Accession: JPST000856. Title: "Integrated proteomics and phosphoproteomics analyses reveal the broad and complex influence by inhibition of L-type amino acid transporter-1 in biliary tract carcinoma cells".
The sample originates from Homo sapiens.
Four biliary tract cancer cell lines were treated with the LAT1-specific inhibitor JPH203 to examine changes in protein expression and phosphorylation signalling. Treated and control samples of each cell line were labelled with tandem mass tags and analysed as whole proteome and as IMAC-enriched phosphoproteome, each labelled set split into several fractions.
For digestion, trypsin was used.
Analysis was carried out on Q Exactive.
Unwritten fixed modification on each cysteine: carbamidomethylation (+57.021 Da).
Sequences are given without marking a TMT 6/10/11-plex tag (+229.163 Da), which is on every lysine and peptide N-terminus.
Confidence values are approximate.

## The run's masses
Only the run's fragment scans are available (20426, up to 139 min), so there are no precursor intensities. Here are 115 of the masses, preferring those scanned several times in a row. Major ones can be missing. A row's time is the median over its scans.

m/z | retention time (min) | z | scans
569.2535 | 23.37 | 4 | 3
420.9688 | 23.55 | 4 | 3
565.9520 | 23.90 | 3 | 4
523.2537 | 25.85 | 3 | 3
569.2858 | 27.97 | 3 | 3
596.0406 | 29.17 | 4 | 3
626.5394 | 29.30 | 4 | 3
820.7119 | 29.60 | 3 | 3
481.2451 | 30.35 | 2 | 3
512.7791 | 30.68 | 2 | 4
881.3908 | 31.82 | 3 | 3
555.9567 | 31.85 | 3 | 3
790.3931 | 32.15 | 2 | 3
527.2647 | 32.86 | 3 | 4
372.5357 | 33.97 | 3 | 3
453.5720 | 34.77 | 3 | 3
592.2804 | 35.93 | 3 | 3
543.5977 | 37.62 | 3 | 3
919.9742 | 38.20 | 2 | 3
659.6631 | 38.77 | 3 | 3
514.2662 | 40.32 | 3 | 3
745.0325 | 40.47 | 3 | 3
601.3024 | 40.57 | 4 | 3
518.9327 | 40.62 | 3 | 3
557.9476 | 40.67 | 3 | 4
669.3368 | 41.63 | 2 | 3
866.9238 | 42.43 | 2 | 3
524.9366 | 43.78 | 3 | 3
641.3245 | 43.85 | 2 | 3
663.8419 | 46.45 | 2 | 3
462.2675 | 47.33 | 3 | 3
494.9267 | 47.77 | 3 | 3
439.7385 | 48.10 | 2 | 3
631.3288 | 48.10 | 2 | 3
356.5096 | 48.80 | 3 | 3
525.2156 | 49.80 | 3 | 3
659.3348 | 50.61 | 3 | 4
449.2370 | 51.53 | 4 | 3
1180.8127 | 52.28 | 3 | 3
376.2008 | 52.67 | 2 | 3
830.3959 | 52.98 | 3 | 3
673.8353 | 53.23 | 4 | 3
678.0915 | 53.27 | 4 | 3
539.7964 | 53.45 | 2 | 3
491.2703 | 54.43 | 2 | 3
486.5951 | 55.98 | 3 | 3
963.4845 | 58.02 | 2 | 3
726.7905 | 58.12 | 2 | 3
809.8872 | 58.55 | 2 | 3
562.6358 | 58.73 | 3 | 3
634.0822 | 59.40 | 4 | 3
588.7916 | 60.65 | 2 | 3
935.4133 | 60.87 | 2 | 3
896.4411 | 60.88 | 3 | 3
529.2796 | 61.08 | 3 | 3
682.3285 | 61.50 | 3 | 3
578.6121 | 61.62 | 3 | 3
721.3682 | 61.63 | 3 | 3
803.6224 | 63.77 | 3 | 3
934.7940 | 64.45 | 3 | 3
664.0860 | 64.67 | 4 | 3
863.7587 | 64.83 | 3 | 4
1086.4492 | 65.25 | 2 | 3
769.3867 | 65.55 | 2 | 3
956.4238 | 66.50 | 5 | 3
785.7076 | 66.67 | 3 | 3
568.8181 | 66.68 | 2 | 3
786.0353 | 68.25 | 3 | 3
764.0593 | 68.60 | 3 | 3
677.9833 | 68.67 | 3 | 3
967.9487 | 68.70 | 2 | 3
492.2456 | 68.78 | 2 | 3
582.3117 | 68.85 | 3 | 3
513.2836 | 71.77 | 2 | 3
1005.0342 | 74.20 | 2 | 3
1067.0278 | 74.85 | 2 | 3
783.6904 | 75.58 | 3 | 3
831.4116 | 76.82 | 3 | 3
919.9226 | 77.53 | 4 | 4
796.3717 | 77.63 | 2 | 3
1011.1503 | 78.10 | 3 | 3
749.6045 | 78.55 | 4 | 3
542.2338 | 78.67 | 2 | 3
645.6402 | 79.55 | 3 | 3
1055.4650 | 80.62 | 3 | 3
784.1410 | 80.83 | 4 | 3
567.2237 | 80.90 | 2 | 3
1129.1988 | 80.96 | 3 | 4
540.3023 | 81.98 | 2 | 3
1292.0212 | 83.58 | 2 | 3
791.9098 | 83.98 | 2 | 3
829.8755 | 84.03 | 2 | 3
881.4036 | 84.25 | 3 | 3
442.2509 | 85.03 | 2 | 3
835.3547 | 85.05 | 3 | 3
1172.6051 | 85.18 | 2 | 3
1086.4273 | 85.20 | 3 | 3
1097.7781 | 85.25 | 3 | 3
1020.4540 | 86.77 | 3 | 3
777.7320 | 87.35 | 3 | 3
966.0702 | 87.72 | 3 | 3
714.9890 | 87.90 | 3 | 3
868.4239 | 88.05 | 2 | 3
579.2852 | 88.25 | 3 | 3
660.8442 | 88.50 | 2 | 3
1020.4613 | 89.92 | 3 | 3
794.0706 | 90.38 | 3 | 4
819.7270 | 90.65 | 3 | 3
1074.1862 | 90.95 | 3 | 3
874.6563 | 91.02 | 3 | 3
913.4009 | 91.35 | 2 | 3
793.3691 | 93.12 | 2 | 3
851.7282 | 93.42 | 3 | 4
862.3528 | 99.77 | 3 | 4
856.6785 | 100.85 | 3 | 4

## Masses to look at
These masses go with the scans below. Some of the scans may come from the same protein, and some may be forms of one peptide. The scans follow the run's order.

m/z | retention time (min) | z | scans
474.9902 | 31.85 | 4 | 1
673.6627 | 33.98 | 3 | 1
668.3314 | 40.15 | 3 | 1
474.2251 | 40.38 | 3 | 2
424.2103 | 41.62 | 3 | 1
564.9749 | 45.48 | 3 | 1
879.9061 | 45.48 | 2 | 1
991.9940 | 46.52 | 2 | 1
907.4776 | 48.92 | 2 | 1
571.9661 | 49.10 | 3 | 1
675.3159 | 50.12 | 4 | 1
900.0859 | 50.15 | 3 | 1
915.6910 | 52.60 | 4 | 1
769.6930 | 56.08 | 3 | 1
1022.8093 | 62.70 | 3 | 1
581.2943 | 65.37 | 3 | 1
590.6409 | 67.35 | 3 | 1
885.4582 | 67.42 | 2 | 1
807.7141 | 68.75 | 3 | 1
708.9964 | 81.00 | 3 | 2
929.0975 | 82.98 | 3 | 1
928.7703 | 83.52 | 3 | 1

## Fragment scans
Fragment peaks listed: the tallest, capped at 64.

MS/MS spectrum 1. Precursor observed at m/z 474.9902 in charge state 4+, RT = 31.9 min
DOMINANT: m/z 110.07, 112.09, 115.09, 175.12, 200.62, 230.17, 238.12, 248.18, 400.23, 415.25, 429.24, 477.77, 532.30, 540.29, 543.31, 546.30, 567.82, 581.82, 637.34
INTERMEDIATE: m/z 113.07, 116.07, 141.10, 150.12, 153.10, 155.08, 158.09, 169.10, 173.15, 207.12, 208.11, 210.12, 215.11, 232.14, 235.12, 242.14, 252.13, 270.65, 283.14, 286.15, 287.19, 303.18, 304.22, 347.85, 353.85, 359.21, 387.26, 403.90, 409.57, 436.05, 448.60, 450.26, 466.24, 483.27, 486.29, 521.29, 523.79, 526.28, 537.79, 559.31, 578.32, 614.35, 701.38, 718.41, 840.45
ID: GQAGASRPHAPGT(+79.97)PAGR (0.99)
Protein: a variant or close relative of ATP-dependent RNA helicase DDX54 (DDX54, Q8TDD1)
Ion assignments:
m/z 110.07: imm(H)
m/z 112.09: imm(R-NH3)
m/z 141.10: int. AP-CO
m/z 155.08: int. PG
m/z 158.09: y1-NH3
m/z 169.10: int. AP
m/z 175.12: y1
m/z 200.62: y4++
m/z 207.12: int. PH-CO
m/z 215.11: y2-NH3
m/z 230.17: whole tag
m/z 232.14: y2
m/z 235.12: int. PH
m/z 242.14: y5-H3PO4++
m/z 270.65: y6-H3PO4++
m/z 286.15: y3-NH3
m/z 287.19: b1
m/z 303.18: y3
m/z 387.26: a2
m/z 400.23: y4
m/z 415.25: b2
m/z 429.24: b7++
m/z 477.77: b8++
m/z 483.27: y5-H3PO4
m/z 486.29: b3
m/z 526.28: b4-NH3
m/z 537.79: b9-NH3++
m/z 540.29: y6-H3PO4
m/z 543.31: b4
m/z 546.30: b9++
m/z 581.82: b10++
m/z 614.35: b5
m/z 637.34: y7-H3PO4
m/z 701.38: b6
m/z 840.45: b7-NH3

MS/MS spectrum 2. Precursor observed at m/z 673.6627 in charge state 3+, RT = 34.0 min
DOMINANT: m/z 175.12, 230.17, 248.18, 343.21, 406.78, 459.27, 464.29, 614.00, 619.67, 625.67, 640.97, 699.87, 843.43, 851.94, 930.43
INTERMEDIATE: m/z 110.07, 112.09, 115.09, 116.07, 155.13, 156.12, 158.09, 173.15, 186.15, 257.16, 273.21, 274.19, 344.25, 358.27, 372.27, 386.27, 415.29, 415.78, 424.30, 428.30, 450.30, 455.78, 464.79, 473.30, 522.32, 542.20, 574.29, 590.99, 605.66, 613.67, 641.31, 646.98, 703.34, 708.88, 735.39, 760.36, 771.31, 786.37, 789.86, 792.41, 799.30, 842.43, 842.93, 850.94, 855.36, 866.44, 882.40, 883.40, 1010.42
ID: RKS(+79.97)DGSM(+15.99)EDANVR (0.60); RKSDGS(+79.97)M(+15.99)EDANVR (0.35)
Localization is not certain.
Protein: Abnormal spindle-like microcephaly-associated protein (ASPM, Q8IZT6)
Ion assignments under the best match:
m/z 112.09: imm(R-NH3)
m/z 158.09: y1-NH3
m/z 175.12: y1
m/z 230.17: whole tag
m/z 257.16: y2-NH3
m/z 274.19: y2
m/z 372.27: b2++
m/z 386.27: b1
m/z 406.78: b3-H3PO4++
m/z 459.27: y4
m/z 464.29: b4-H3PO4++
m/z 574.29: y5
m/z 703.34: y6
m/z 786.37: y7-CH4SO
m/z 930.43: y9-CH4SO

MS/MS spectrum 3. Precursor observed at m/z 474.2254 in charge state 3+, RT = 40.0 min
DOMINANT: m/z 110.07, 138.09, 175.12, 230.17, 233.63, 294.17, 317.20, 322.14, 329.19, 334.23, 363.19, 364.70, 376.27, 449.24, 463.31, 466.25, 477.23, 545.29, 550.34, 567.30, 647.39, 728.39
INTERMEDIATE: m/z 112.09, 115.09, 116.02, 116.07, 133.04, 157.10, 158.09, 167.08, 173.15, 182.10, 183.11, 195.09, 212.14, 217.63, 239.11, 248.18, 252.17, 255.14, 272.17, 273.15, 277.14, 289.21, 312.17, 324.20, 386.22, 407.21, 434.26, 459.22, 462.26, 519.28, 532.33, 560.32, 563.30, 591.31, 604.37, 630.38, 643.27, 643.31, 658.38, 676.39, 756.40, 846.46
ID: SCPS(+79.97)ITHGPR (0.99)
Protein: FERM domain-containing protein 5 (FRMD5, Q7Z6J6)
Ion assignments:
m/z 110.07: imm(H)
m/z 112.09: imm(R-NH3)
m/z 133.04: imm(C(cam))
m/z 158.09: y1-NH3
m/z 175.12: y1
m/z 230.17: whole tag
m/z 233.63: y4++
m/z 255.14: y2-NH3
m/z 272.17: y2
m/z 289.21: a1
m/z 312.17: y3-NH3
m/z 317.20: b1
m/z 329.19: y3
m/z 449.24: a2
m/z 459.22: b2-H2O
m/z 466.25: y4
m/z 477.23: b2
m/z 567.30: y5
m/z 643.31: b4-H3PO4
m/z 756.40: b5-H3PO4
m/z 846.46: y8-H3PO4

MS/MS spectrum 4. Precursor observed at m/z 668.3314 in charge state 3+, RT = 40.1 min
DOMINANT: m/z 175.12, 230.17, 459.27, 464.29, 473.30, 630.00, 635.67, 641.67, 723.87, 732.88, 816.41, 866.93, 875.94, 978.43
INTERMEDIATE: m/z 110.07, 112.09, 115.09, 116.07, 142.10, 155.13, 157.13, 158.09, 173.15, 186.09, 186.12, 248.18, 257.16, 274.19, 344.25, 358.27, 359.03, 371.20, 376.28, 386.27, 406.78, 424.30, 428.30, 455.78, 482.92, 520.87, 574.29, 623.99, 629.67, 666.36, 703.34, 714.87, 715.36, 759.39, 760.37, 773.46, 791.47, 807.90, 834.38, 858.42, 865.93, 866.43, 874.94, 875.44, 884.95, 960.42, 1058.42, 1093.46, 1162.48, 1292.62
ID: RKS(+79.97)DGSMEDANVR (0.99)
Protein: Abnormal spindle-like microcephaly-associated protein (ASPM, Q8IZT6)
Ion assignments:
m/z 112.09: imm(R-NH3)
m/z 158.09: y1-NH3
m/z 175.12: y1
m/z 186.09: int. AN
m/z 230.17: whole tag
m/z 257.16: y2-NH3
m/z 274.19: y2
m/z 371.20: y3-NH3
m/z 386.27: b1
m/z 406.78: b3-H3PO4++
m/z 459.27: y4
m/z 464.29: b4-H3PO4++
m/z 574.29: y5
m/z 635.67: precursor-H3PO4+++
m/z 666.36: b8-H3PO4++
m/z 703.34: y6
m/z 723.87: b9-H3PO4++
m/z 759.39: b10-H3PO4++
m/z 760.37: y12-H3PO4++
m/z 816.41: b11-H3PO4++
m/z 834.38: y7
m/z 960.42: y9-H2O
m/z 978.43: y9
m/z 1093.46: y10
m/z 1162.48: y11-H3PO4

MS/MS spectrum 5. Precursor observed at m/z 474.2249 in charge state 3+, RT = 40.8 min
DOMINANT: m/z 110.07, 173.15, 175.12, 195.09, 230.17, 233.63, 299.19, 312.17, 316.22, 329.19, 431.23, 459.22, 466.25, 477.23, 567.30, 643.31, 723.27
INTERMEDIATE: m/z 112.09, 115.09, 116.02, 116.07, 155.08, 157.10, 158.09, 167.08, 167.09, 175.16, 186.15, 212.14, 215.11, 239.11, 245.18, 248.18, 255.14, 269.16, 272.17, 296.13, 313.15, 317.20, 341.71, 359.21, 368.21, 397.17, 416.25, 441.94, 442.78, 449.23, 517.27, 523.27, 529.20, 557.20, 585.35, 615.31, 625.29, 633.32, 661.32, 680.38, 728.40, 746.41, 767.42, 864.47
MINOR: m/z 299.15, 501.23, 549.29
The same precursor as scan 3. A modification may sit on another residue here, which would move the fragments between the two sites. The peaks in common include that scan's y1, y2, y3, y4, y4++ and y5.
ID: S(+79.97)CPSITHGPR (0.99)
Protein: FERM domain-containing protein 5 (FRMD5, Q7Z6J6)
Ion assignments:
m/z 110.07: imm(H)
m/z 112.09: imm(R-NH3)
m/z 155.08: int. GP
m/z 158.09: y1-NH3
m/z 167.09: int. HG-CO
m/z 175.12: y1
m/z 195.09: int. HG
m/z 230.17: whole tag
m/z 233.63: y4++
m/z 239.11: int. TH
m/z 255.14: y2-NH3
m/z 272.17: y2
m/z 296.13: int. THG
m/z 312.17: y3-NH3
m/z 329.19: y3
m/z 397.17: b1
m/z 449.23: y4-NH3
m/z 459.22: b2-H3PO4
m/z 466.25: y4
m/z 529.20: a2
m/z 549.29: y5-H2O
m/z 557.20: b2
m/z 567.30: y5
m/z 643.31: b4-H3PO4
m/z 680.38: y6
m/z 723.27: b4-H2O
m/z 767.42: y7
m/z 864.47: y8

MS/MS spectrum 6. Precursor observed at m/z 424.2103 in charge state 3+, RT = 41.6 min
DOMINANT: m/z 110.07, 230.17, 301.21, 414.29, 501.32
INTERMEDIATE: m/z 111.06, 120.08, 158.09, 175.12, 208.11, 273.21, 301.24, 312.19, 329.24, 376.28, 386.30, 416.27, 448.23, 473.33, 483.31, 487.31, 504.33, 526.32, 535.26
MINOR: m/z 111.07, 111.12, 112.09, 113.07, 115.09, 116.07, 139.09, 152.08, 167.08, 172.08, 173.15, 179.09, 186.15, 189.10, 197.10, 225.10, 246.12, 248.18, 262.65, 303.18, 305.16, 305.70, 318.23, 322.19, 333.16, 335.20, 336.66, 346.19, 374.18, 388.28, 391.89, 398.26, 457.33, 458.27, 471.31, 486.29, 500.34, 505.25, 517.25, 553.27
ID: AISHSGS(+79.97)FR (0.70); AISHS(+79.97)GSFR (0.25)
Localization is not certain.
Protein: Neuron navigator 3 (NAV3, Q8IVL0)
Ion assignments under the best match:
m/z 110.07: imm(H)
m/z 112.09: imm(R-NH3)
m/z 120.08: imm(F)
m/z 158.09: y1-NH3
m/z 175.12: y1
m/z 197.10: int. SH-CO
m/z 225.10: int. SH
m/z 230.17: whole tag
m/z 273.21: a1
m/z 301.21: b1
m/z 305.16: y2-NH3
m/z 322.19: y2
m/z 336.66: y6-H3PO4++
m/z 386.30: a2
m/z 414.29: b2
m/z 448.23: y4-H3PO4
m/z 473.33: a3
m/z 483.31: b3-H2O
m/z 501.32: b3
m/z 535.26: y5-H3PO4

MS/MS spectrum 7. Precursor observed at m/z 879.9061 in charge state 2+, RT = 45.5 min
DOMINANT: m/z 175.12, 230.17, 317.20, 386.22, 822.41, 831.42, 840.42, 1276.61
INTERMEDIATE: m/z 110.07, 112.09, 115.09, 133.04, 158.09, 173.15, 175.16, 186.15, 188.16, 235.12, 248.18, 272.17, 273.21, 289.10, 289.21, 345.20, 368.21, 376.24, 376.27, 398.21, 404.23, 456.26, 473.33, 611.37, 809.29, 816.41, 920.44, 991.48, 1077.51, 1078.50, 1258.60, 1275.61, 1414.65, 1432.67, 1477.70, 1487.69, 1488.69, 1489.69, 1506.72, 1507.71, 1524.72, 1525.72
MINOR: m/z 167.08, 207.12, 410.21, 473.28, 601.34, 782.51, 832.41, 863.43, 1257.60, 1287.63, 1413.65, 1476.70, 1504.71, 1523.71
ID: SS(+79.97)PTSASACGAQGLR (0.85); SSPT(+79.97)SASACGAQGLR (0.10)
Localization is not certain.
Protein: Neuron navigator 3 (NAV3, Q8IVL0)
Ion assignments under the best match:
m/z 112.09: imm(R-NH3)
m/z 133.04: imm(C(cam))
m/z 158.09: y1-NH3
m/z 175.12: y1
m/z 230.17: whole tag
m/z 289.10: int. ACG
m/z 289.21: a1
m/z 317.20: b1
m/z 386.22: b2-H3PO4
m/z 456.26: y4-NH3
m/z 473.28: y4
m/z 601.34: y6
m/z 832.41: y8
m/z 1077.51: y11
m/z 1257.60: y13-H2O
m/z 1258.60: y13-H2O 13C
m/z 1275.61: y13

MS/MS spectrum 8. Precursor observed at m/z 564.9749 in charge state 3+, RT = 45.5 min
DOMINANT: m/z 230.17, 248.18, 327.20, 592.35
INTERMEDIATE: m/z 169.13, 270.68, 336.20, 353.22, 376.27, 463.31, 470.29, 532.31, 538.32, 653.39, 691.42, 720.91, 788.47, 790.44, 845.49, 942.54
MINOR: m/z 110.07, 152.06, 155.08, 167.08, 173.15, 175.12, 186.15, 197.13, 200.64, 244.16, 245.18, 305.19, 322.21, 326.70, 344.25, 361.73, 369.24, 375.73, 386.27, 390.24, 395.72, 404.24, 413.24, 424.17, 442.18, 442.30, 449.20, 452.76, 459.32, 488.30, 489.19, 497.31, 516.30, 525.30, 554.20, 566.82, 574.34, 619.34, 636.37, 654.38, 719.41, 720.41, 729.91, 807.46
ID: RTPS(+79.97)PGPVESK (0.98)
Protein: Protein FAM83B (FAM83B, Q5T0W9)
Ion assignments:
m/z 230.17: whole tag
m/z 244.16: b2++
m/z 327.20: b4-H3PO4++
m/z 375.73: b5-H3PO4++
m/z 376.27: y1
m/z 386.27: b1
m/z 404.24: b6-H3PO4++
m/z 452.76: b7-H3PO4++
m/z 459.32: a2
m/z 463.31: y2
m/z 470.29: b2-NH3
m/z 532.31: precursor-H3PO4+++
m/z 566.82: b9-H3PO4++
m/z 574.34: y3-H2O
m/z 592.35: y3
m/z 653.39: b4-H3PO4
m/z 691.42: y4
m/z 788.47: y5
m/z 807.46: b6-H3PO4
m/z 845.49: y6
m/z 942.54: y7

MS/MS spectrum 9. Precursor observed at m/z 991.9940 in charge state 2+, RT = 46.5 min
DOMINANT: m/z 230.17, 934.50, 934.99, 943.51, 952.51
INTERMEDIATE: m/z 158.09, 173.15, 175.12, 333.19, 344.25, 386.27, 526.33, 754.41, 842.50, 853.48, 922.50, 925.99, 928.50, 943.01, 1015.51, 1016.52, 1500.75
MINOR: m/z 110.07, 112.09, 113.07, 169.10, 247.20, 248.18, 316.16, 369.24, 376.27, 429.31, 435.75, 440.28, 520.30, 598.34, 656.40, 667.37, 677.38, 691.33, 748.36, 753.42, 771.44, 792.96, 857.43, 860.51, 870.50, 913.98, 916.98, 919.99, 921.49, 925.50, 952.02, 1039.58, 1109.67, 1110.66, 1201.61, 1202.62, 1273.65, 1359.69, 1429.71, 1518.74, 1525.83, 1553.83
ID: RAS(+79.97)SASVPAVGASAEGTR (0.95)
Protein: Pantothenate kinase 2, mitochondrial (PANK2, Q9BZ23)
Ion assignments:
m/z 112.09: imm(R-NH3)
m/z 158.09: y1-NH3
m/z 175.12: y1
m/z 230.17: whole tag
m/z 316.16: y3-NH3
m/z 333.19: y3
m/z 386.27: b1
m/z 429.31: a2
m/z 440.28: b2-NH3
m/z 526.33: b3-H3PO4
m/z 691.33: y7
m/z 748.36: y8
m/z 771.44: b6-H3PO4
m/z 870.50: b7-H3PO4
m/z 943.01: precursor-H3PO4++
m/z 1015.51: y11
m/z 1016.52: y11 13C
m/z 1201.61: y13
m/z 1359.69: y15

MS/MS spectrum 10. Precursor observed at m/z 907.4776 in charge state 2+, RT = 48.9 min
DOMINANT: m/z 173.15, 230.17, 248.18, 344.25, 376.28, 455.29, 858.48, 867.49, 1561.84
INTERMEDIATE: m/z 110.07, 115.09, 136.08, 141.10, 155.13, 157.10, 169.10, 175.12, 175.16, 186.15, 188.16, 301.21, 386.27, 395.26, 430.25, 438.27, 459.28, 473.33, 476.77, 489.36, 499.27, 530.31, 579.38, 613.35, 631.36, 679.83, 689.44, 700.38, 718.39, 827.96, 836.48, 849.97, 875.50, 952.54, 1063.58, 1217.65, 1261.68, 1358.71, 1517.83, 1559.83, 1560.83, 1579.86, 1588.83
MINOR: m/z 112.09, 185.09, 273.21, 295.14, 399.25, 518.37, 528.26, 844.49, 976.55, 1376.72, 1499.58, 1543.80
ID: RS(+79.97)PTSTGEAELK (0.98)
Protein: MAP/microtubule affinity-regulating kinase 4 (MARK4, Q96L34)
Ion assignments:
m/z 112.09: imm(R-NH3)
m/z 230.17: whole tag
m/z 376.28: y1
m/z 386.27: b1
m/z 455.29: b2-H3PO4
m/z 489.36: y2
m/z 689.44: y4
m/z 858.48: precursor-H3PO4++
m/z 875.50: y6
m/z 976.55: y7
m/z 1063.58: y8
m/z 1261.68: y10

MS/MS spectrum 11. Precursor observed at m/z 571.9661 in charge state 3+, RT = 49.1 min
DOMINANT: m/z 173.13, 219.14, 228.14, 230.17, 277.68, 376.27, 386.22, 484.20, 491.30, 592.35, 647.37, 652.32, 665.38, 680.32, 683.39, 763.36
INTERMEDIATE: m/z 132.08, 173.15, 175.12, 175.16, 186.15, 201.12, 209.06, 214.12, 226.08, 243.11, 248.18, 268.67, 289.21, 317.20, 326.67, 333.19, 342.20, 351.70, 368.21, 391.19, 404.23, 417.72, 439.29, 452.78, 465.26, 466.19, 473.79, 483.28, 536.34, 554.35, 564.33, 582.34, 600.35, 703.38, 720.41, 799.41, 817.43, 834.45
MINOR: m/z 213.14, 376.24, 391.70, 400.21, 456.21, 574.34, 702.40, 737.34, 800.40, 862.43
ID: SS(+79.97)PVTVNQTDK (0.98)
Protein: Neuron navigator 3 (NAV3, Q8IVL0)
Ion assignments:
m/z 173.13: int. VT-CO
m/z 201.12: int. VT
m/z 214.12: int. VN
m/z 230.17: whole tag
m/z 243.11: int. NQ
m/z 289.21: a1
m/z 317.20: b1
m/z 351.70: y4-H2O++
m/z 376.27: y1
m/z 386.22: b2-H3PO4
m/z 456.21: a2
m/z 466.19: b2-H2O
m/z 483.28: b3-H3PO4
m/z 484.20: b2
m/z 491.30: y2
m/z 574.34: y3-H2O
m/z 582.34: b4-H3PO4
m/z 592.35: y3
m/z 652.32: a4
m/z 680.32: b4
m/z 683.39: b5-H3PO4
m/z 702.40: y4-H2O
m/z 703.38: y4-NH3
m/z 720.41: y4
m/z 763.36: b5-H2O
m/z 817.43: y5-NH3
m/z 834.45: y5
m/z 862.43: b6-H2O

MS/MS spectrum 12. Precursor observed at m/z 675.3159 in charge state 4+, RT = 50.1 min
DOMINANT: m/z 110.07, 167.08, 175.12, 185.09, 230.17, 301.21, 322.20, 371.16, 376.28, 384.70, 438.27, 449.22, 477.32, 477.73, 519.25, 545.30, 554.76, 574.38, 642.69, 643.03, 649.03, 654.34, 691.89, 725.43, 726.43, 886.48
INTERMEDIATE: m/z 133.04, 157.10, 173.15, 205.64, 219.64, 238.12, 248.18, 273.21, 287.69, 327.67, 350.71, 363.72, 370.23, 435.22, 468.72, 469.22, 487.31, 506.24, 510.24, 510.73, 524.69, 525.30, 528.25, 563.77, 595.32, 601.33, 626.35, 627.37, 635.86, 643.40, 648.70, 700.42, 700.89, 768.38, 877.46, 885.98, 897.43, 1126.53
ID: AHSENEGTALPSADSCTS(+79.97)PTK (0.98)
Protein: Neuron navigator 3 (NAV3, Q8IVL0)
Ion assignments:
m/z 110.07: imm(H)
m/z 133.04: imm(C(cam))
m/z 157.10: int. PS-CO
m/z 167.08: int. PS-H2O
m/z 185.09: int. PS
m/z 219.64: b2++
m/z 230.17: whole tag
m/z 273.21: a1
m/z 287.69: y3++
m/z 301.21: b1
m/z 322.20: y4-H3PO4++
m/z 327.67: b4++
m/z 371.16: int. PSAD
m/z 376.28: y1
m/z 384.70: b5++
m/z 438.27: b2
m/z 449.22: b6++
m/z 468.72: b7-H2O++
m/z 469.22: b7-NH3++
m/z 477.32: y2
m/z 477.73: b7++
m/z 519.25: b8-H2O++
m/z 525.30: b3
m/z 528.25: b8++
m/z 554.76: b9-H2O++
m/z 563.77: b9++
m/z 574.38: y3
m/z 626.35: a4
m/z 643.40: y4-H3PO4
m/z 654.34: b4
m/z 768.38: b5
m/z 897.43: b6
m/z 1126.53: b9

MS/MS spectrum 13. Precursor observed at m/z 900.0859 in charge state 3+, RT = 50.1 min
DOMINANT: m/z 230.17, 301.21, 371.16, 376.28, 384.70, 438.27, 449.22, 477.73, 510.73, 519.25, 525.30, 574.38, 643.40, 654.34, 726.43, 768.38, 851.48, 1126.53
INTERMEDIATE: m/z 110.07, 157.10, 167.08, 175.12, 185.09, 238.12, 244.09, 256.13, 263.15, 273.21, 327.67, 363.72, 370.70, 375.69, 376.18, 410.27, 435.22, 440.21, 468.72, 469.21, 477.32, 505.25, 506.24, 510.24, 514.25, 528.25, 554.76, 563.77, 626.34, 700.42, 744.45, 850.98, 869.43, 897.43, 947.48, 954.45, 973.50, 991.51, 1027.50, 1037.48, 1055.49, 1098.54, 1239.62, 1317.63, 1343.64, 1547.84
Same neutral mass as scan 12, in a different charge state and at about the same time. Shared peaks include that scan's b6++, b7++, b8++, b9, b9++, y1, y2 and y3.
ID: AHSENEGTALPSADSCTS(+79.97)PTK (0.95)
Protein: Neuron navigator 3 (NAV3, Q8IVL0)
Ion assignments:
m/z 110.07: imm(H)
m/z 157.10: int. PS-CO
m/z 167.08: int. PS-H2O
m/z 185.09: int. PS
m/z 230.17: whole tag
m/z 238.12: int. PSA-H2O
m/z 244.09: int. EN
m/z 256.13: int. PSA
m/z 263.15: b3++
m/z 273.21: a1
m/z 301.21: b1
m/z 327.67: b4++
m/z 371.16: int. PSAD
m/z 375.69: b5-H2O++
m/z 376.18: b5-NH3++
m/z 376.28: y1
m/z 384.70: b5++
m/z 410.27: a2
m/z 438.27: b2
m/z 440.21: b6-H2O++
m/z 449.22: b6++
m/z 468.72: b7-H2O++
m/z 469.21: b7-NH3++
m/z 477.32: y2
m/z 477.73: b7++
m/z 519.25: b8-H2O++
m/z 525.30: b3
m/z 528.25: b8++
m/z 554.76: b9-H2O++
m/z 563.77: b9++
m/z 574.38: y3
m/z 626.34: a4
m/z 643.40: y4-H3PO4
m/z 654.34: b4
m/z 744.45: y5-H3PO4
m/z 768.38: b5
m/z 869.43: a6
m/z 897.43: b6
m/z 954.45: b7
m/z 991.51: y7-H3PO4
m/z 1027.50: a8
m/z 1037.48: b8-H2O
m/z 1055.49: b8
m/z 1098.54: a9
m/z 1126.53: b9
m/z 1239.62: b10

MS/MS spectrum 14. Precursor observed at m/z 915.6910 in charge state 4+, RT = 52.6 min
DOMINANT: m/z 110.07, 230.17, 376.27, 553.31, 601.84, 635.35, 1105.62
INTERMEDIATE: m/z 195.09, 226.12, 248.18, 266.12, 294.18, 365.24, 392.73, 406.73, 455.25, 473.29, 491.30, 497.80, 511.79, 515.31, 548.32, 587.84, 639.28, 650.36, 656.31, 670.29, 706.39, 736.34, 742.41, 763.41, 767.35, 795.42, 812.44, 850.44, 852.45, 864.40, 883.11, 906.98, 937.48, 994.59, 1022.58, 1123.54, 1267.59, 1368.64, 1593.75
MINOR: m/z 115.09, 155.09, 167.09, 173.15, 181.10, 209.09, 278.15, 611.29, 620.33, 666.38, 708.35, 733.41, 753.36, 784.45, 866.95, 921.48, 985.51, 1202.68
ID: ERPAEPLT(+79.97)PPPSYGHQPQTGSGESSGASGDK (0.99)
Protein: Transforming growth factor beta-1-induced transcript 1 protein (TGFB1I1, O43294)
Ion assignments:
m/z 110.07: imm(H)
m/z 167.09: int. GH-CO
m/z 195.09: int. GH
m/z 226.12: int. QP
m/z 230.17: whole tag
m/z 266.12: int. HQ
m/z 376.27: y1
m/z 406.73: b5++
m/z 455.25: b6++
m/z 473.29: y2-H2O
m/z 491.30: y2
m/z 511.79: b7++
m/z 515.31: b2
m/z 548.32: y3
m/z 553.31: b8-H3PO4++
m/z 601.84: b9-H3PO4++
m/z 635.35: y4
m/z 639.28: int. PPSYGH
m/z 650.36: b10-H3PO4++
m/z 666.38: b4-NH3
m/z 670.29: int. PSYGHQ
m/z 706.39: y5
m/z 742.41: b12-H3PO4++
m/z 763.41: y6
m/z 784.45: a5
m/z 795.42: b5-NH3
m/z 812.44: b5
m/z 850.44: y7
m/z 852.45: b14-H3PO4++
m/z 937.48: y8
m/z 994.59: a7
m/z 1022.58: b7
m/z 1105.62: b8-H3PO4
m/z 1123.54: y10
m/z 1202.68: b9-H3PO4
m/z 1267.59: y12
m/z 1368.64: y13
m/z 1593.75: y15

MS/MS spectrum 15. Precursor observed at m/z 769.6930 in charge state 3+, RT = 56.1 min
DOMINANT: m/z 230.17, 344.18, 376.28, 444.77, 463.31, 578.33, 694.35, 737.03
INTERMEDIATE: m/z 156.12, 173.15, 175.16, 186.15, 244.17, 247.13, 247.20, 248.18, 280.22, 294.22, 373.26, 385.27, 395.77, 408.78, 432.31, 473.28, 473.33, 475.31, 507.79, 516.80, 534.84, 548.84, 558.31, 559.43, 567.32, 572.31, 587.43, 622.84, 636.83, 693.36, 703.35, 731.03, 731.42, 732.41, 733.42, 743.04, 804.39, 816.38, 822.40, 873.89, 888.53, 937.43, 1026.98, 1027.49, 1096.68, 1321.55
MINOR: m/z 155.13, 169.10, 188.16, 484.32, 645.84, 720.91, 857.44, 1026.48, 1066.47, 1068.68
ID: KYDY(+79.97)YYNT(+79.97)DSK (0.35); KYDYY(+79.97)YNT(+79.97)DSK (0.20); KYDYYY(+79.97)NT(+79.97)DSK (0.15); KY(+79.97)DYYYNT(+79.97)DSK (0.05)
Localization is not certain.
Protein: Ras GTPase-activating-like protein IQGAP2 (IQGAP2, Q13576), if the peptide is right
Ion assignments under the best match:
m/z 230.17: whole tag
m/z 294.22: b1++
m/z 376.28: y1
m/z 463.31: y2
m/z 559.43: a1
m/z 578.33: y3
m/z 587.43: b1
m/z 737.03: precursor-H3PO4+++
m/z 816.38: b8-H3PO4++
m/z 873.89: b9-H3PO4++

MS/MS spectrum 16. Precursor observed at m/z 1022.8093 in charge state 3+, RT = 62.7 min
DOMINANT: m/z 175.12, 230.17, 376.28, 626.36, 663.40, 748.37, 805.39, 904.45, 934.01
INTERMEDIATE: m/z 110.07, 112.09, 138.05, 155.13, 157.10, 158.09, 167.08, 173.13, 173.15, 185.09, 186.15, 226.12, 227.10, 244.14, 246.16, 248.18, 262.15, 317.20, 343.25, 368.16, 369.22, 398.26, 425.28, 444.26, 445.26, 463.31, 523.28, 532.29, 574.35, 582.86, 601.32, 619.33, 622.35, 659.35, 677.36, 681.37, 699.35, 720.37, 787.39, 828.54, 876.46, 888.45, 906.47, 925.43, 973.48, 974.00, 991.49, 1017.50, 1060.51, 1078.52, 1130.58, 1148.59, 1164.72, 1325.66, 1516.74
ID: SQSSEGVSSLSSSPSNSLETQSQS(+79.97)LSR at M+1 (0.40); SQSSEGVSSLSSSPSNSLETQSQSLS(+79.97)R at M+1 (0.30); SQSSEGVSSLSSS(+79.97)PSNSLETQSQSLSR at M+1 (0.10)
Localization is not certain.
Protein: Ubiquitin conjugation factor E4 B (UBE4B, O95155), if the peptide is right
Ion assignments under the best match:
m/z 112.09: imm(R-NH3)
m/z 157.10: int. GV
m/z 158.09: y1-NH3
m/z 167.08: int. SP-H2O
m/z 175.12: y1
m/z 185.09: int. SP
m/z 230.17: whole tag
m/z 244.14: y2-H2O
m/z 262.15: y2
m/z 317.20: b1
m/z 444.26: y4-H3PO4
m/z 445.26: b2
m/z 532.29: b3
m/z 601.32: b4-H2O
m/z 619.33: b4
m/z 659.35: y6-H3PO4
m/z 720.37: a5
m/z 748.37: b5
m/z 805.39: b6
m/z 876.46: a7
m/z 888.45: y8-H3PO4
m/z 904.45: b7
m/z 973.48: b8-H2O
m/z 991.49: b8
m/z 1017.50: y9-H3PO4
m/z 1060.51: b9-H2O
m/z 1078.52: b9
m/z 1130.58: y10-H3PO4

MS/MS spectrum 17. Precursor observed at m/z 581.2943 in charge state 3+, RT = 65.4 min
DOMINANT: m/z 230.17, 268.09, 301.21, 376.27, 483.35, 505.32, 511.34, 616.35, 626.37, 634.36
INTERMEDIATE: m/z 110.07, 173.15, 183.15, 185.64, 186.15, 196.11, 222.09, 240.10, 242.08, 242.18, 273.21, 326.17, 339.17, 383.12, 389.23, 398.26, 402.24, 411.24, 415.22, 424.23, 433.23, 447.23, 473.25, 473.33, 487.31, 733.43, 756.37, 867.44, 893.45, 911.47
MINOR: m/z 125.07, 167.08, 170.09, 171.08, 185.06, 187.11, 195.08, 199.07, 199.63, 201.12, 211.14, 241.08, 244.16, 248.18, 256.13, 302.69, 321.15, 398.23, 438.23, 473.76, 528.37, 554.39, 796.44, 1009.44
ID: APIDTS(+79.97)DVEEK (0.60); APIDT(+79.97)SDVEEK (0.40)
Localization is not certain.
Protein: Exosome complex component RRP45 (EXOSC9, Q06265)
Ion assignments under the best match:
m/z 183.15: int. PI-CO
m/z 211.14: int. PI
m/z 230.17: whole tag
m/z 244.16: y2-H2O++
m/z 273.21: a1
m/z 301.21: b1
m/z 326.17: int. PID
m/z 376.27: y1
m/z 398.26: b2
m/z 483.35: a3
m/z 487.31: y2-H2O
m/z 505.32: y2
m/z 511.34: b3
m/z 616.35: y3-H2O
m/z 626.37: b4
m/z 634.36: y3
m/z 733.43: y4
m/z 796.44: b6-H3PO4
m/z 911.47: b7-H3PO4
m/z 1009.44: b7

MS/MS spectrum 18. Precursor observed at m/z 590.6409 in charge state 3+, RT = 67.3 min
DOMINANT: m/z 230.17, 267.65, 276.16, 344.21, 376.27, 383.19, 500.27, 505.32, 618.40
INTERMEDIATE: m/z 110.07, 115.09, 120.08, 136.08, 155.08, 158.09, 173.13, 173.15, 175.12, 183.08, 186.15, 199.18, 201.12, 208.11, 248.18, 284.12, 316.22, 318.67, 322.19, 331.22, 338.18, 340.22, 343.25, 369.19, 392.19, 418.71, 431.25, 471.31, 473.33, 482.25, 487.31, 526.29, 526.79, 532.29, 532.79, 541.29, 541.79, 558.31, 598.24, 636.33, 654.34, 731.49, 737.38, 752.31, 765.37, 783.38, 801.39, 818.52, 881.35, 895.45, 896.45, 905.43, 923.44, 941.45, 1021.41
ID: NSS(+79.97)PGEASLLEK (0.98)
Protein: Nucleolar protein 8 (NOL8, Q76FK4)
Ion assignments:
m/z 155.08: int. PG
m/z 173.13: int. SL-CO
m/z 201.12: int. SL
m/z 230.17: whole tag
m/z 284.12: int. PGE
m/z 316.22: a1
m/z 344.21: b1
m/z 376.27: y1
m/z 431.25: b2
m/z 487.31: y2-H2O
m/z 500.27: b3-H3PO4
m/z 505.32: y2
m/z 598.24: b3
m/z 618.40: y3
m/z 654.34: b5-H3PO4
m/z 731.49: y4
m/z 752.31: b5
m/z 783.38: b6-H3PO4
m/z 818.52: y5
m/z 881.35: b6
m/z 941.45: b8-H3PO4
m/z 1021.41: b8-H2O

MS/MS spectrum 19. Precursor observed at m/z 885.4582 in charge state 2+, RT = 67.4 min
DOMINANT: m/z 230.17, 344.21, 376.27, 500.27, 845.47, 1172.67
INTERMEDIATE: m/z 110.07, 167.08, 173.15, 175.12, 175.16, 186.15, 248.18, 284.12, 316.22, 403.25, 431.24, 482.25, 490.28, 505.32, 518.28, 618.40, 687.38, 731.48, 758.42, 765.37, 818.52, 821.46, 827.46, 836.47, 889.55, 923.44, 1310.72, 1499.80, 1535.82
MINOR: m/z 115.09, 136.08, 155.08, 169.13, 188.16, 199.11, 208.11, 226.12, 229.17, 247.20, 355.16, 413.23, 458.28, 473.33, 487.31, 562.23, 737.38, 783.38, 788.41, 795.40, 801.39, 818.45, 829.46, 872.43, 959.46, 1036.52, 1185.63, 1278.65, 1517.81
The same neutral mass as scan 18, in a different charge state and at about the same time. The peaks in common include scan 18's b1, b2, y1, y2, y3, y4 and y5.
ID: NSS(+79.97)PGEASLLEK (0.98)
Protein: Nucleolar protein 8 (NOL8, Q76FK4)
Ion assignments:
m/z 155.08: int. PG
m/z 230.17: whole tag
m/z 284.12: int. PGE
m/z 316.22: a1
m/z 344.21: b1
m/z 355.16: int. PGEA
m/z 376.27: y1
m/z 403.25: a2
m/z 413.23: b2-H2O
m/z 431.24: b2
m/z 487.31: y2-H2O
m/z 500.27: b3-H3PO4
m/z 505.32: y2
m/z 618.40: y3
m/z 731.48: y4
m/z 783.38: b6-H3PO4
m/z 818.52: y5
m/z 836.47: precursor-H3PO4++
m/z 889.55: y6
m/z 1172.67: y9

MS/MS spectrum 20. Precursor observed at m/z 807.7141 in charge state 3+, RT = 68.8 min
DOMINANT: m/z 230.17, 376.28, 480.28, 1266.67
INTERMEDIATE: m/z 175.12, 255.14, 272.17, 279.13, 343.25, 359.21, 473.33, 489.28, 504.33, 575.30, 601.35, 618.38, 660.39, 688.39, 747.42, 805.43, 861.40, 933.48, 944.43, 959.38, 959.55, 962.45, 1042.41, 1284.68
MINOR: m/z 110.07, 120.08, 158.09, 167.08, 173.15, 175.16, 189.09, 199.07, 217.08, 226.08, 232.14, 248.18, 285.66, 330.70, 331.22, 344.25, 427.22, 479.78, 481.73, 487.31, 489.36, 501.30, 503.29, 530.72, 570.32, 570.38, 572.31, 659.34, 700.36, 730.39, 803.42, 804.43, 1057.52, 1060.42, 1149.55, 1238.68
ID: LCS(+79.97)SSDTLVSEGEENQK (0.70); LCSS(+79.97)SDTLVSEGEENQK (0.20); LCSSS(+79.97)DTLVSEGEENQK (0.10)
Localization is not certain.
Protein: Protein FAM83B (FAM83B, Q5T0W9)
Ion assignments under the best match:
m/z 230.17: whole tag
m/z 343.25: b1
m/z 376.28: y1
m/z 487.31: y2-NH3
m/z 503.29: b2
m/z 504.33: y2
m/z 572.31: b3-H3PO4
m/z 601.35: y3-NH3
m/z 618.38: y3
m/z 659.34: b4-H3PO4
m/z 730.39: y4-NH3
m/z 747.42: y4
m/z 861.40: b6-H3PO4
m/z 933.48: y6
m/z 959.38: b6
m/z 962.45: b7-H3PO4
m/z 1042.41: b7-H2O
m/z 1060.42: b7
m/z 1149.55: y8

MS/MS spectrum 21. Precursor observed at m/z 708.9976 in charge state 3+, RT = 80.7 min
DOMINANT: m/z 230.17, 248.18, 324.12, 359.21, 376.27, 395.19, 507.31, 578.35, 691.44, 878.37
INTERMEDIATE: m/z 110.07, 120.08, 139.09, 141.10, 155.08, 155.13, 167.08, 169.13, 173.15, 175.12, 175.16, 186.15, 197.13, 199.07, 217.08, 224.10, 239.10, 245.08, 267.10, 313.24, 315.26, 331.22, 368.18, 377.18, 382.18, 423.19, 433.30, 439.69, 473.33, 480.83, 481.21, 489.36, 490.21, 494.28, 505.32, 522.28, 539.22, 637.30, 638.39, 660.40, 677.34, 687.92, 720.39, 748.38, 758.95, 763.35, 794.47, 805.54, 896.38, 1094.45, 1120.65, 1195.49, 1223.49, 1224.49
ID: EYDS(+79.97)GDTDEIIAMK (0.95)
Protein: Nucleolar protein 8 (NOL8, Q76FK4)
Ion assignments:
m/z 230.17: whole tag
m/z 331.22: a1
m/z 359.21: b1
m/z 376.27: y1
m/z 494.28: a2
m/z 507.31: y2
m/z 522.28: b2
m/z 578.35: y3
m/z 637.30: b3
m/z 691.44: y4
m/z 763.35: b5-H3PO4
m/z 878.37: b6-H3PO4
m/z 1094.45: b8-H3PO4
m/z 1223.49: b9-H3PO4

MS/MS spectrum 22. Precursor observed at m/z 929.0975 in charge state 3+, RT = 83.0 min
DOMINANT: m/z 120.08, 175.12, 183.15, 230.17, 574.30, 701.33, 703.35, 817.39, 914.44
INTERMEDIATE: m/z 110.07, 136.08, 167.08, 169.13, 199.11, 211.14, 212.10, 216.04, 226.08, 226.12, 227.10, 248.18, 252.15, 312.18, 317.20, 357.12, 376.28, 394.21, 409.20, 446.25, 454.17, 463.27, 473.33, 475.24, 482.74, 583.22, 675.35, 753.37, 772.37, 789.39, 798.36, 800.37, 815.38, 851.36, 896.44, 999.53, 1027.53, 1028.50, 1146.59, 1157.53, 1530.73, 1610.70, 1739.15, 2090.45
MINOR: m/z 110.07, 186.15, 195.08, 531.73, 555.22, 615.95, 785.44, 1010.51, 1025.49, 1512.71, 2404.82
ID: SEQENPLFPIY(+79.97)ENVNPEYHR at M+1 (0.99)
Protein: Receptor-type tyrosine-protein phosphatase beta (PTPRB, P23467)
Ion assignments:
m/z 110.07: imm(H)
m/z 120.08: imm(F)
m/z 136.08: imm(Y)
m/z 175.12: y1
m/z 183.15: int. PL-CO
m/z 199.11: int. PE-CO
m/z 211.14: int. PL
m/z 212.10: int. NP
m/z 216.04: imm(Y(ph))
m/z 227.10: int. PE
m/z 230.17: whole tag
m/z 312.18: y2
m/z 317.20: b1
m/z 357.12: int. IY(+79.97)
m/z 446.25: b2
m/z 454.17: int. PIY(+79.97)
m/z 475.24: y3
m/z 574.30: b3
m/z 583.22: int. PIY(+79.97)E
m/z 675.35: a4
m/z 701.33: y5
m/z 703.35: b4
m/z 789.39: a5
m/z 798.36: y6-NH3
m/z 800.37: b5-NH3
m/z 815.38: y6
m/z 817.39: b5
m/z 896.44: b6-H2O
m/z 914.44: b6
m/z 999.53: a7
m/z 1027.53: b7
m/z 1028.50: y8
m/z 1157.53: y9
m/z 1610.70: y12

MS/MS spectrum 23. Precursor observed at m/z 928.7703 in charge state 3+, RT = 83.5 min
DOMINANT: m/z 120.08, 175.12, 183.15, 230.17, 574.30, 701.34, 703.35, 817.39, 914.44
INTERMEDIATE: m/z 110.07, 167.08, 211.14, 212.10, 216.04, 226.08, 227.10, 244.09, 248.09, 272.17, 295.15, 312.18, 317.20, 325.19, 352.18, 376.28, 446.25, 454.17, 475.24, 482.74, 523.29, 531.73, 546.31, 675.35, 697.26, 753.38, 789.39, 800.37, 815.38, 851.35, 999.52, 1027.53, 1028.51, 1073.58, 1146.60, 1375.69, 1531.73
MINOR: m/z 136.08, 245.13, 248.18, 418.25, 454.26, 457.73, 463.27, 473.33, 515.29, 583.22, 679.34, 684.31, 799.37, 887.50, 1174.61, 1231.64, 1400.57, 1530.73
ID: SEQENPLFPIY(+79.97)ENVNPEYHR (0.99)
Protein: Receptor-type tyrosine-protein phosphatase beta (PTPRB, P23467)
Ion assignments:
m/z 110.07: imm(H)
m/z 120.08: imm(F)
m/z 136.08: imm(Y)
m/z 175.12: y1
m/z 183.15: int. PL-CO
m/z 211.14: int. PL
m/z 212.10: int. NP
m/z 216.04: imm(Y(ph))
m/z 226.08: int. EN-H2O
m/z 227.10: int. PE
m/z 230.17: whole tag
m/z 244.09: int. EN
m/z 245.13: int. FP
m/z 295.15: y2-NH3
m/z 312.18: y2
m/z 317.20: b1
m/z 325.19: int. NPL
m/z 418.25: a2
m/z 446.25: b2
m/z 454.17: int. PIY(+79.97)
m/z 457.73: y7++
m/z 475.24: y3
m/z 546.31: a3
m/z 574.30: b3
m/z 583.22: int. PIY(+79.97)E
m/z 675.35: a4
m/z 684.31: y5-NH3
m/z 697.26: int. PIY(+79.97)EN
m/z 701.34: y5
m/z 703.35: b4
m/z 789.39: a5
m/z 799.37: b5-H2O
m/z 800.37: b5-NH3
m/z 815.38: y6
m/z 817.39: b5
m/z 914.44: b6
m/z 1027.53: b7
m/z 1400.57: y10

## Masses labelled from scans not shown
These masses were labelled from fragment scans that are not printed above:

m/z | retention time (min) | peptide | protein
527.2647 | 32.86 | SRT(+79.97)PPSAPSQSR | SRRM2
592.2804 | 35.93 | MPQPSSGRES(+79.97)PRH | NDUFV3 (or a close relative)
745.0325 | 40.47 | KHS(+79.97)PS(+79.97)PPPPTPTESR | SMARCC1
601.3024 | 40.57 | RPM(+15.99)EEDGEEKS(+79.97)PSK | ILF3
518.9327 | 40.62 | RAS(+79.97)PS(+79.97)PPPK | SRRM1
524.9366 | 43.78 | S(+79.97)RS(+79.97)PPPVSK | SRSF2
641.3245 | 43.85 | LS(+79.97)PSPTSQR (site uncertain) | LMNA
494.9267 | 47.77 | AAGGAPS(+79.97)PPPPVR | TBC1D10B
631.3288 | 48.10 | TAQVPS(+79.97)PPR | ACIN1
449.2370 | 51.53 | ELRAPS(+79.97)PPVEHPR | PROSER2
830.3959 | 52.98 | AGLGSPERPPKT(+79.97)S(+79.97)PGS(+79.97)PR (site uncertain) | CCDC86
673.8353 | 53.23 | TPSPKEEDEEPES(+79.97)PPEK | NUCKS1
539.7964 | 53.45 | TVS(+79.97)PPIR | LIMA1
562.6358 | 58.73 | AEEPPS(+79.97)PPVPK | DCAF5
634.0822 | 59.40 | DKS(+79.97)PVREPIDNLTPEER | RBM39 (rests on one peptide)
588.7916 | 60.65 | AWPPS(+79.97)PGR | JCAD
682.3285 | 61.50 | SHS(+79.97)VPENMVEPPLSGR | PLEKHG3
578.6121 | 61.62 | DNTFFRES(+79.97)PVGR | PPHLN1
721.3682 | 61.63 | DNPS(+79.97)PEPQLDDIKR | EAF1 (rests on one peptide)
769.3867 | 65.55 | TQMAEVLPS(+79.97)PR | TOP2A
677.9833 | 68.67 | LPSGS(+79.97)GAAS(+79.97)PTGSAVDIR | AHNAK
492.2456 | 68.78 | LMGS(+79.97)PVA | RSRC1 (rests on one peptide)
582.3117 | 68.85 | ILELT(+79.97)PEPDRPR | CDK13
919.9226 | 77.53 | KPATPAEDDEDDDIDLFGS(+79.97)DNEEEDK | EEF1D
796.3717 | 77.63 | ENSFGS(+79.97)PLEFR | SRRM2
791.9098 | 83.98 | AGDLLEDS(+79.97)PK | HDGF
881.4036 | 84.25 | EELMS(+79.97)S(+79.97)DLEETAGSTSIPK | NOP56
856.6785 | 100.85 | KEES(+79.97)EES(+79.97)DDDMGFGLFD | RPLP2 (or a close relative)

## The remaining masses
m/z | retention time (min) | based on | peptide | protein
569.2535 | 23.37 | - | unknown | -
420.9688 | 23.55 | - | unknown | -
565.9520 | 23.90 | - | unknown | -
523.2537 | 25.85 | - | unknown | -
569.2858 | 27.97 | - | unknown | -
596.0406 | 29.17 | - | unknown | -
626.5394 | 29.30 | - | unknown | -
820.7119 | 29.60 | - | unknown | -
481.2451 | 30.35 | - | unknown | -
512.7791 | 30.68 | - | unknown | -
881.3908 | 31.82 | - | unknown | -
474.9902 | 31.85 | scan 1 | GQAGASRPHAPGT(+79.97)PAGR | a variant or close relative of DDX54
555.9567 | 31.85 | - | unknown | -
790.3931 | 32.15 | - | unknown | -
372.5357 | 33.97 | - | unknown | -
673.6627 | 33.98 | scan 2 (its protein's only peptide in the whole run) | RKS(+79.97)DGSM(+15.99)EDANVR (site uncertain) | ASPM (rests on one peptide)
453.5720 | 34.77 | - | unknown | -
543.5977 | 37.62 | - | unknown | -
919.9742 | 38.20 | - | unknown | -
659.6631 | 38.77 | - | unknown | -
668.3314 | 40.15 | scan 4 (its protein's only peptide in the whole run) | RKS(+79.97)DGSMEDANVR | ASPM (rests on one peptide)
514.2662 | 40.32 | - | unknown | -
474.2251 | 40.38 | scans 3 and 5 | SCPS(+79.97)ITHGPR | FRMD5
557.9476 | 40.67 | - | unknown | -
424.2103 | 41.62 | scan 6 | AISHSGS(+79.97)FR (site uncertain) | NAV3
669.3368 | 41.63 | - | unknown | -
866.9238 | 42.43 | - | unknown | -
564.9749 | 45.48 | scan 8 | RTPS(+79.97)PGPVESK | FAM83B
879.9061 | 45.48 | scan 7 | SS(+79.97)PTSASACGAQGLR (site uncertain) | NAV3
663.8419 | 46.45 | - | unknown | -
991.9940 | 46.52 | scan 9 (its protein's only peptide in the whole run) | RAS(+79.97)SASVPAVGASAEGTR | PANK2 (rests on one peptide)
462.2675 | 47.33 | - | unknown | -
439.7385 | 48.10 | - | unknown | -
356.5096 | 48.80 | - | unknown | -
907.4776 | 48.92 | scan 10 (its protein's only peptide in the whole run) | RS(+79.97)PTSTGEAELK | MARK4 (rests on one peptide)
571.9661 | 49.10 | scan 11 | SS(+79.97)PVTVNQTDK | NAV3
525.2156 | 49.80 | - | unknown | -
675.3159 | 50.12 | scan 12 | AHSENEGTALPSADSCTS(+79.97)PTK | NAV3
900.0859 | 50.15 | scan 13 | AHSENEGTALPSADSCTS(+79.97)PTK | NAV3
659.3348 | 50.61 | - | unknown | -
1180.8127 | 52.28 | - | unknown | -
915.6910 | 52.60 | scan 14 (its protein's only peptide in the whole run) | ERPAEPLT(+79.97)PPPSYGHQPQTGSGESSGASGDK | TGFB1I1 (rests on one peptide)
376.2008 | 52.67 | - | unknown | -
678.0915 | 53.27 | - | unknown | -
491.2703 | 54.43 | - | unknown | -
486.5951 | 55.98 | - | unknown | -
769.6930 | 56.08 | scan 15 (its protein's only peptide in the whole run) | KYDY(+79.97)YYNT(+79.97)DSK (only a guess) | IQGAP2, if the peptide is right (rests on one peptide)
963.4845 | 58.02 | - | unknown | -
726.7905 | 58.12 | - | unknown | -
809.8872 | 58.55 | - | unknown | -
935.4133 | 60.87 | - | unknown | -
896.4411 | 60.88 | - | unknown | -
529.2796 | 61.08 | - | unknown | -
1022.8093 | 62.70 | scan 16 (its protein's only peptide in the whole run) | SQSSEGVSSLSSSPSNSLETQSQS(+79.97)LSR at M+1 (only a guess) | UBE4B, if the peptide is right (rests on one peptide)
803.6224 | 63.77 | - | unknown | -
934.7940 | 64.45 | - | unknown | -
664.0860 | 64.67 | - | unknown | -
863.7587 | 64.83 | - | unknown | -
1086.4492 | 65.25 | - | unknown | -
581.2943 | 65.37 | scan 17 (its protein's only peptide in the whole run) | APIDTS(+79.97)DVEEK (site uncertain) | EXOSC9 (rests on one peptide)
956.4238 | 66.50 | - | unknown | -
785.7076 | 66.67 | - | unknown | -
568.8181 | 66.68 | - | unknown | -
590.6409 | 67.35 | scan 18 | NSS(+79.97)PGEASLLEK | NOL8
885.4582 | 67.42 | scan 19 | NSS(+79.97)PGEASLLEK | NOL8
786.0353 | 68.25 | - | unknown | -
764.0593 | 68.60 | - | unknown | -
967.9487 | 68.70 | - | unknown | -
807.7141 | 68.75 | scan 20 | LCS(+79.97)SSDTLVSEGEENQK (site uncertain) | FAM83B
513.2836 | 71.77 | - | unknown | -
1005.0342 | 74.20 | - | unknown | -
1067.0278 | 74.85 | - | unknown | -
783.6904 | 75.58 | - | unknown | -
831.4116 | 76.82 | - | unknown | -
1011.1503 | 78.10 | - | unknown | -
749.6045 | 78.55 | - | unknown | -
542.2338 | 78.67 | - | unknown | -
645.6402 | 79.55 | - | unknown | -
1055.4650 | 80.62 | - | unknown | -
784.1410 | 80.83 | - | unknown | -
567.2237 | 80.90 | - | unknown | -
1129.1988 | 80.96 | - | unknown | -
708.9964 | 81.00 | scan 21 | EYDS(+79.97)GDTDEIIAMK | NOL8
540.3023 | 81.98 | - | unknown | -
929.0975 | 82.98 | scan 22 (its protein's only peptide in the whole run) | SEQENPLFPIY(+79.97)ENVNPEYHR at M+1 | PTPRB (rests on one peptide)
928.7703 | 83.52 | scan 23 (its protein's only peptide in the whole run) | SEQENPLFPIY(+79.97)ENVNPEYHR | PTPRB (rests on one peptide)
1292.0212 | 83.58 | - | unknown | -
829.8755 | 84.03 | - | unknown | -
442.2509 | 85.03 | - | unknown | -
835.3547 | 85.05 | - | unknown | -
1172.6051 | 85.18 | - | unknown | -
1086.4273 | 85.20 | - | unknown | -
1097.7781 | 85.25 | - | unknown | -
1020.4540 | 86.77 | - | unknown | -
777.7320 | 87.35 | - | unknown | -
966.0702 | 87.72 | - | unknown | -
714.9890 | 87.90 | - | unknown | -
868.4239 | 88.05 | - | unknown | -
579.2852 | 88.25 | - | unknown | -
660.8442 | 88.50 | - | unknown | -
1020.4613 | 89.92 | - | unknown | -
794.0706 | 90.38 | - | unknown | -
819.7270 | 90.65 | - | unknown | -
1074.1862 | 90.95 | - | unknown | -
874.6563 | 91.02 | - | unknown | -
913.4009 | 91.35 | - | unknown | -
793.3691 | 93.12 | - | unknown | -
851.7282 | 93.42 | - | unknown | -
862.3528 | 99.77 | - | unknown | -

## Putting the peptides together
- Scans 6, 7, 11, 12 and 13: 4 peptides of Neuron navigator 3 (NAV3, Q8IVL0). These scans cover residues 637-657, 1189-1199, 1220-1234 and 1530-1538 of its 2385 residues.
- Scans 8 and 20: 2 peptides of Protein FAM83B (FAM83B, Q5T0W9). These scans cover residues 800-816 and 866-876 of its 1011 residues.
- Scans 18, 19 and 21: 2 peptides of Nucleolar protein 8 (NOL8, Q76FK4). These scans cover residues 375-388 and 1097-1108 of its 1167 residues.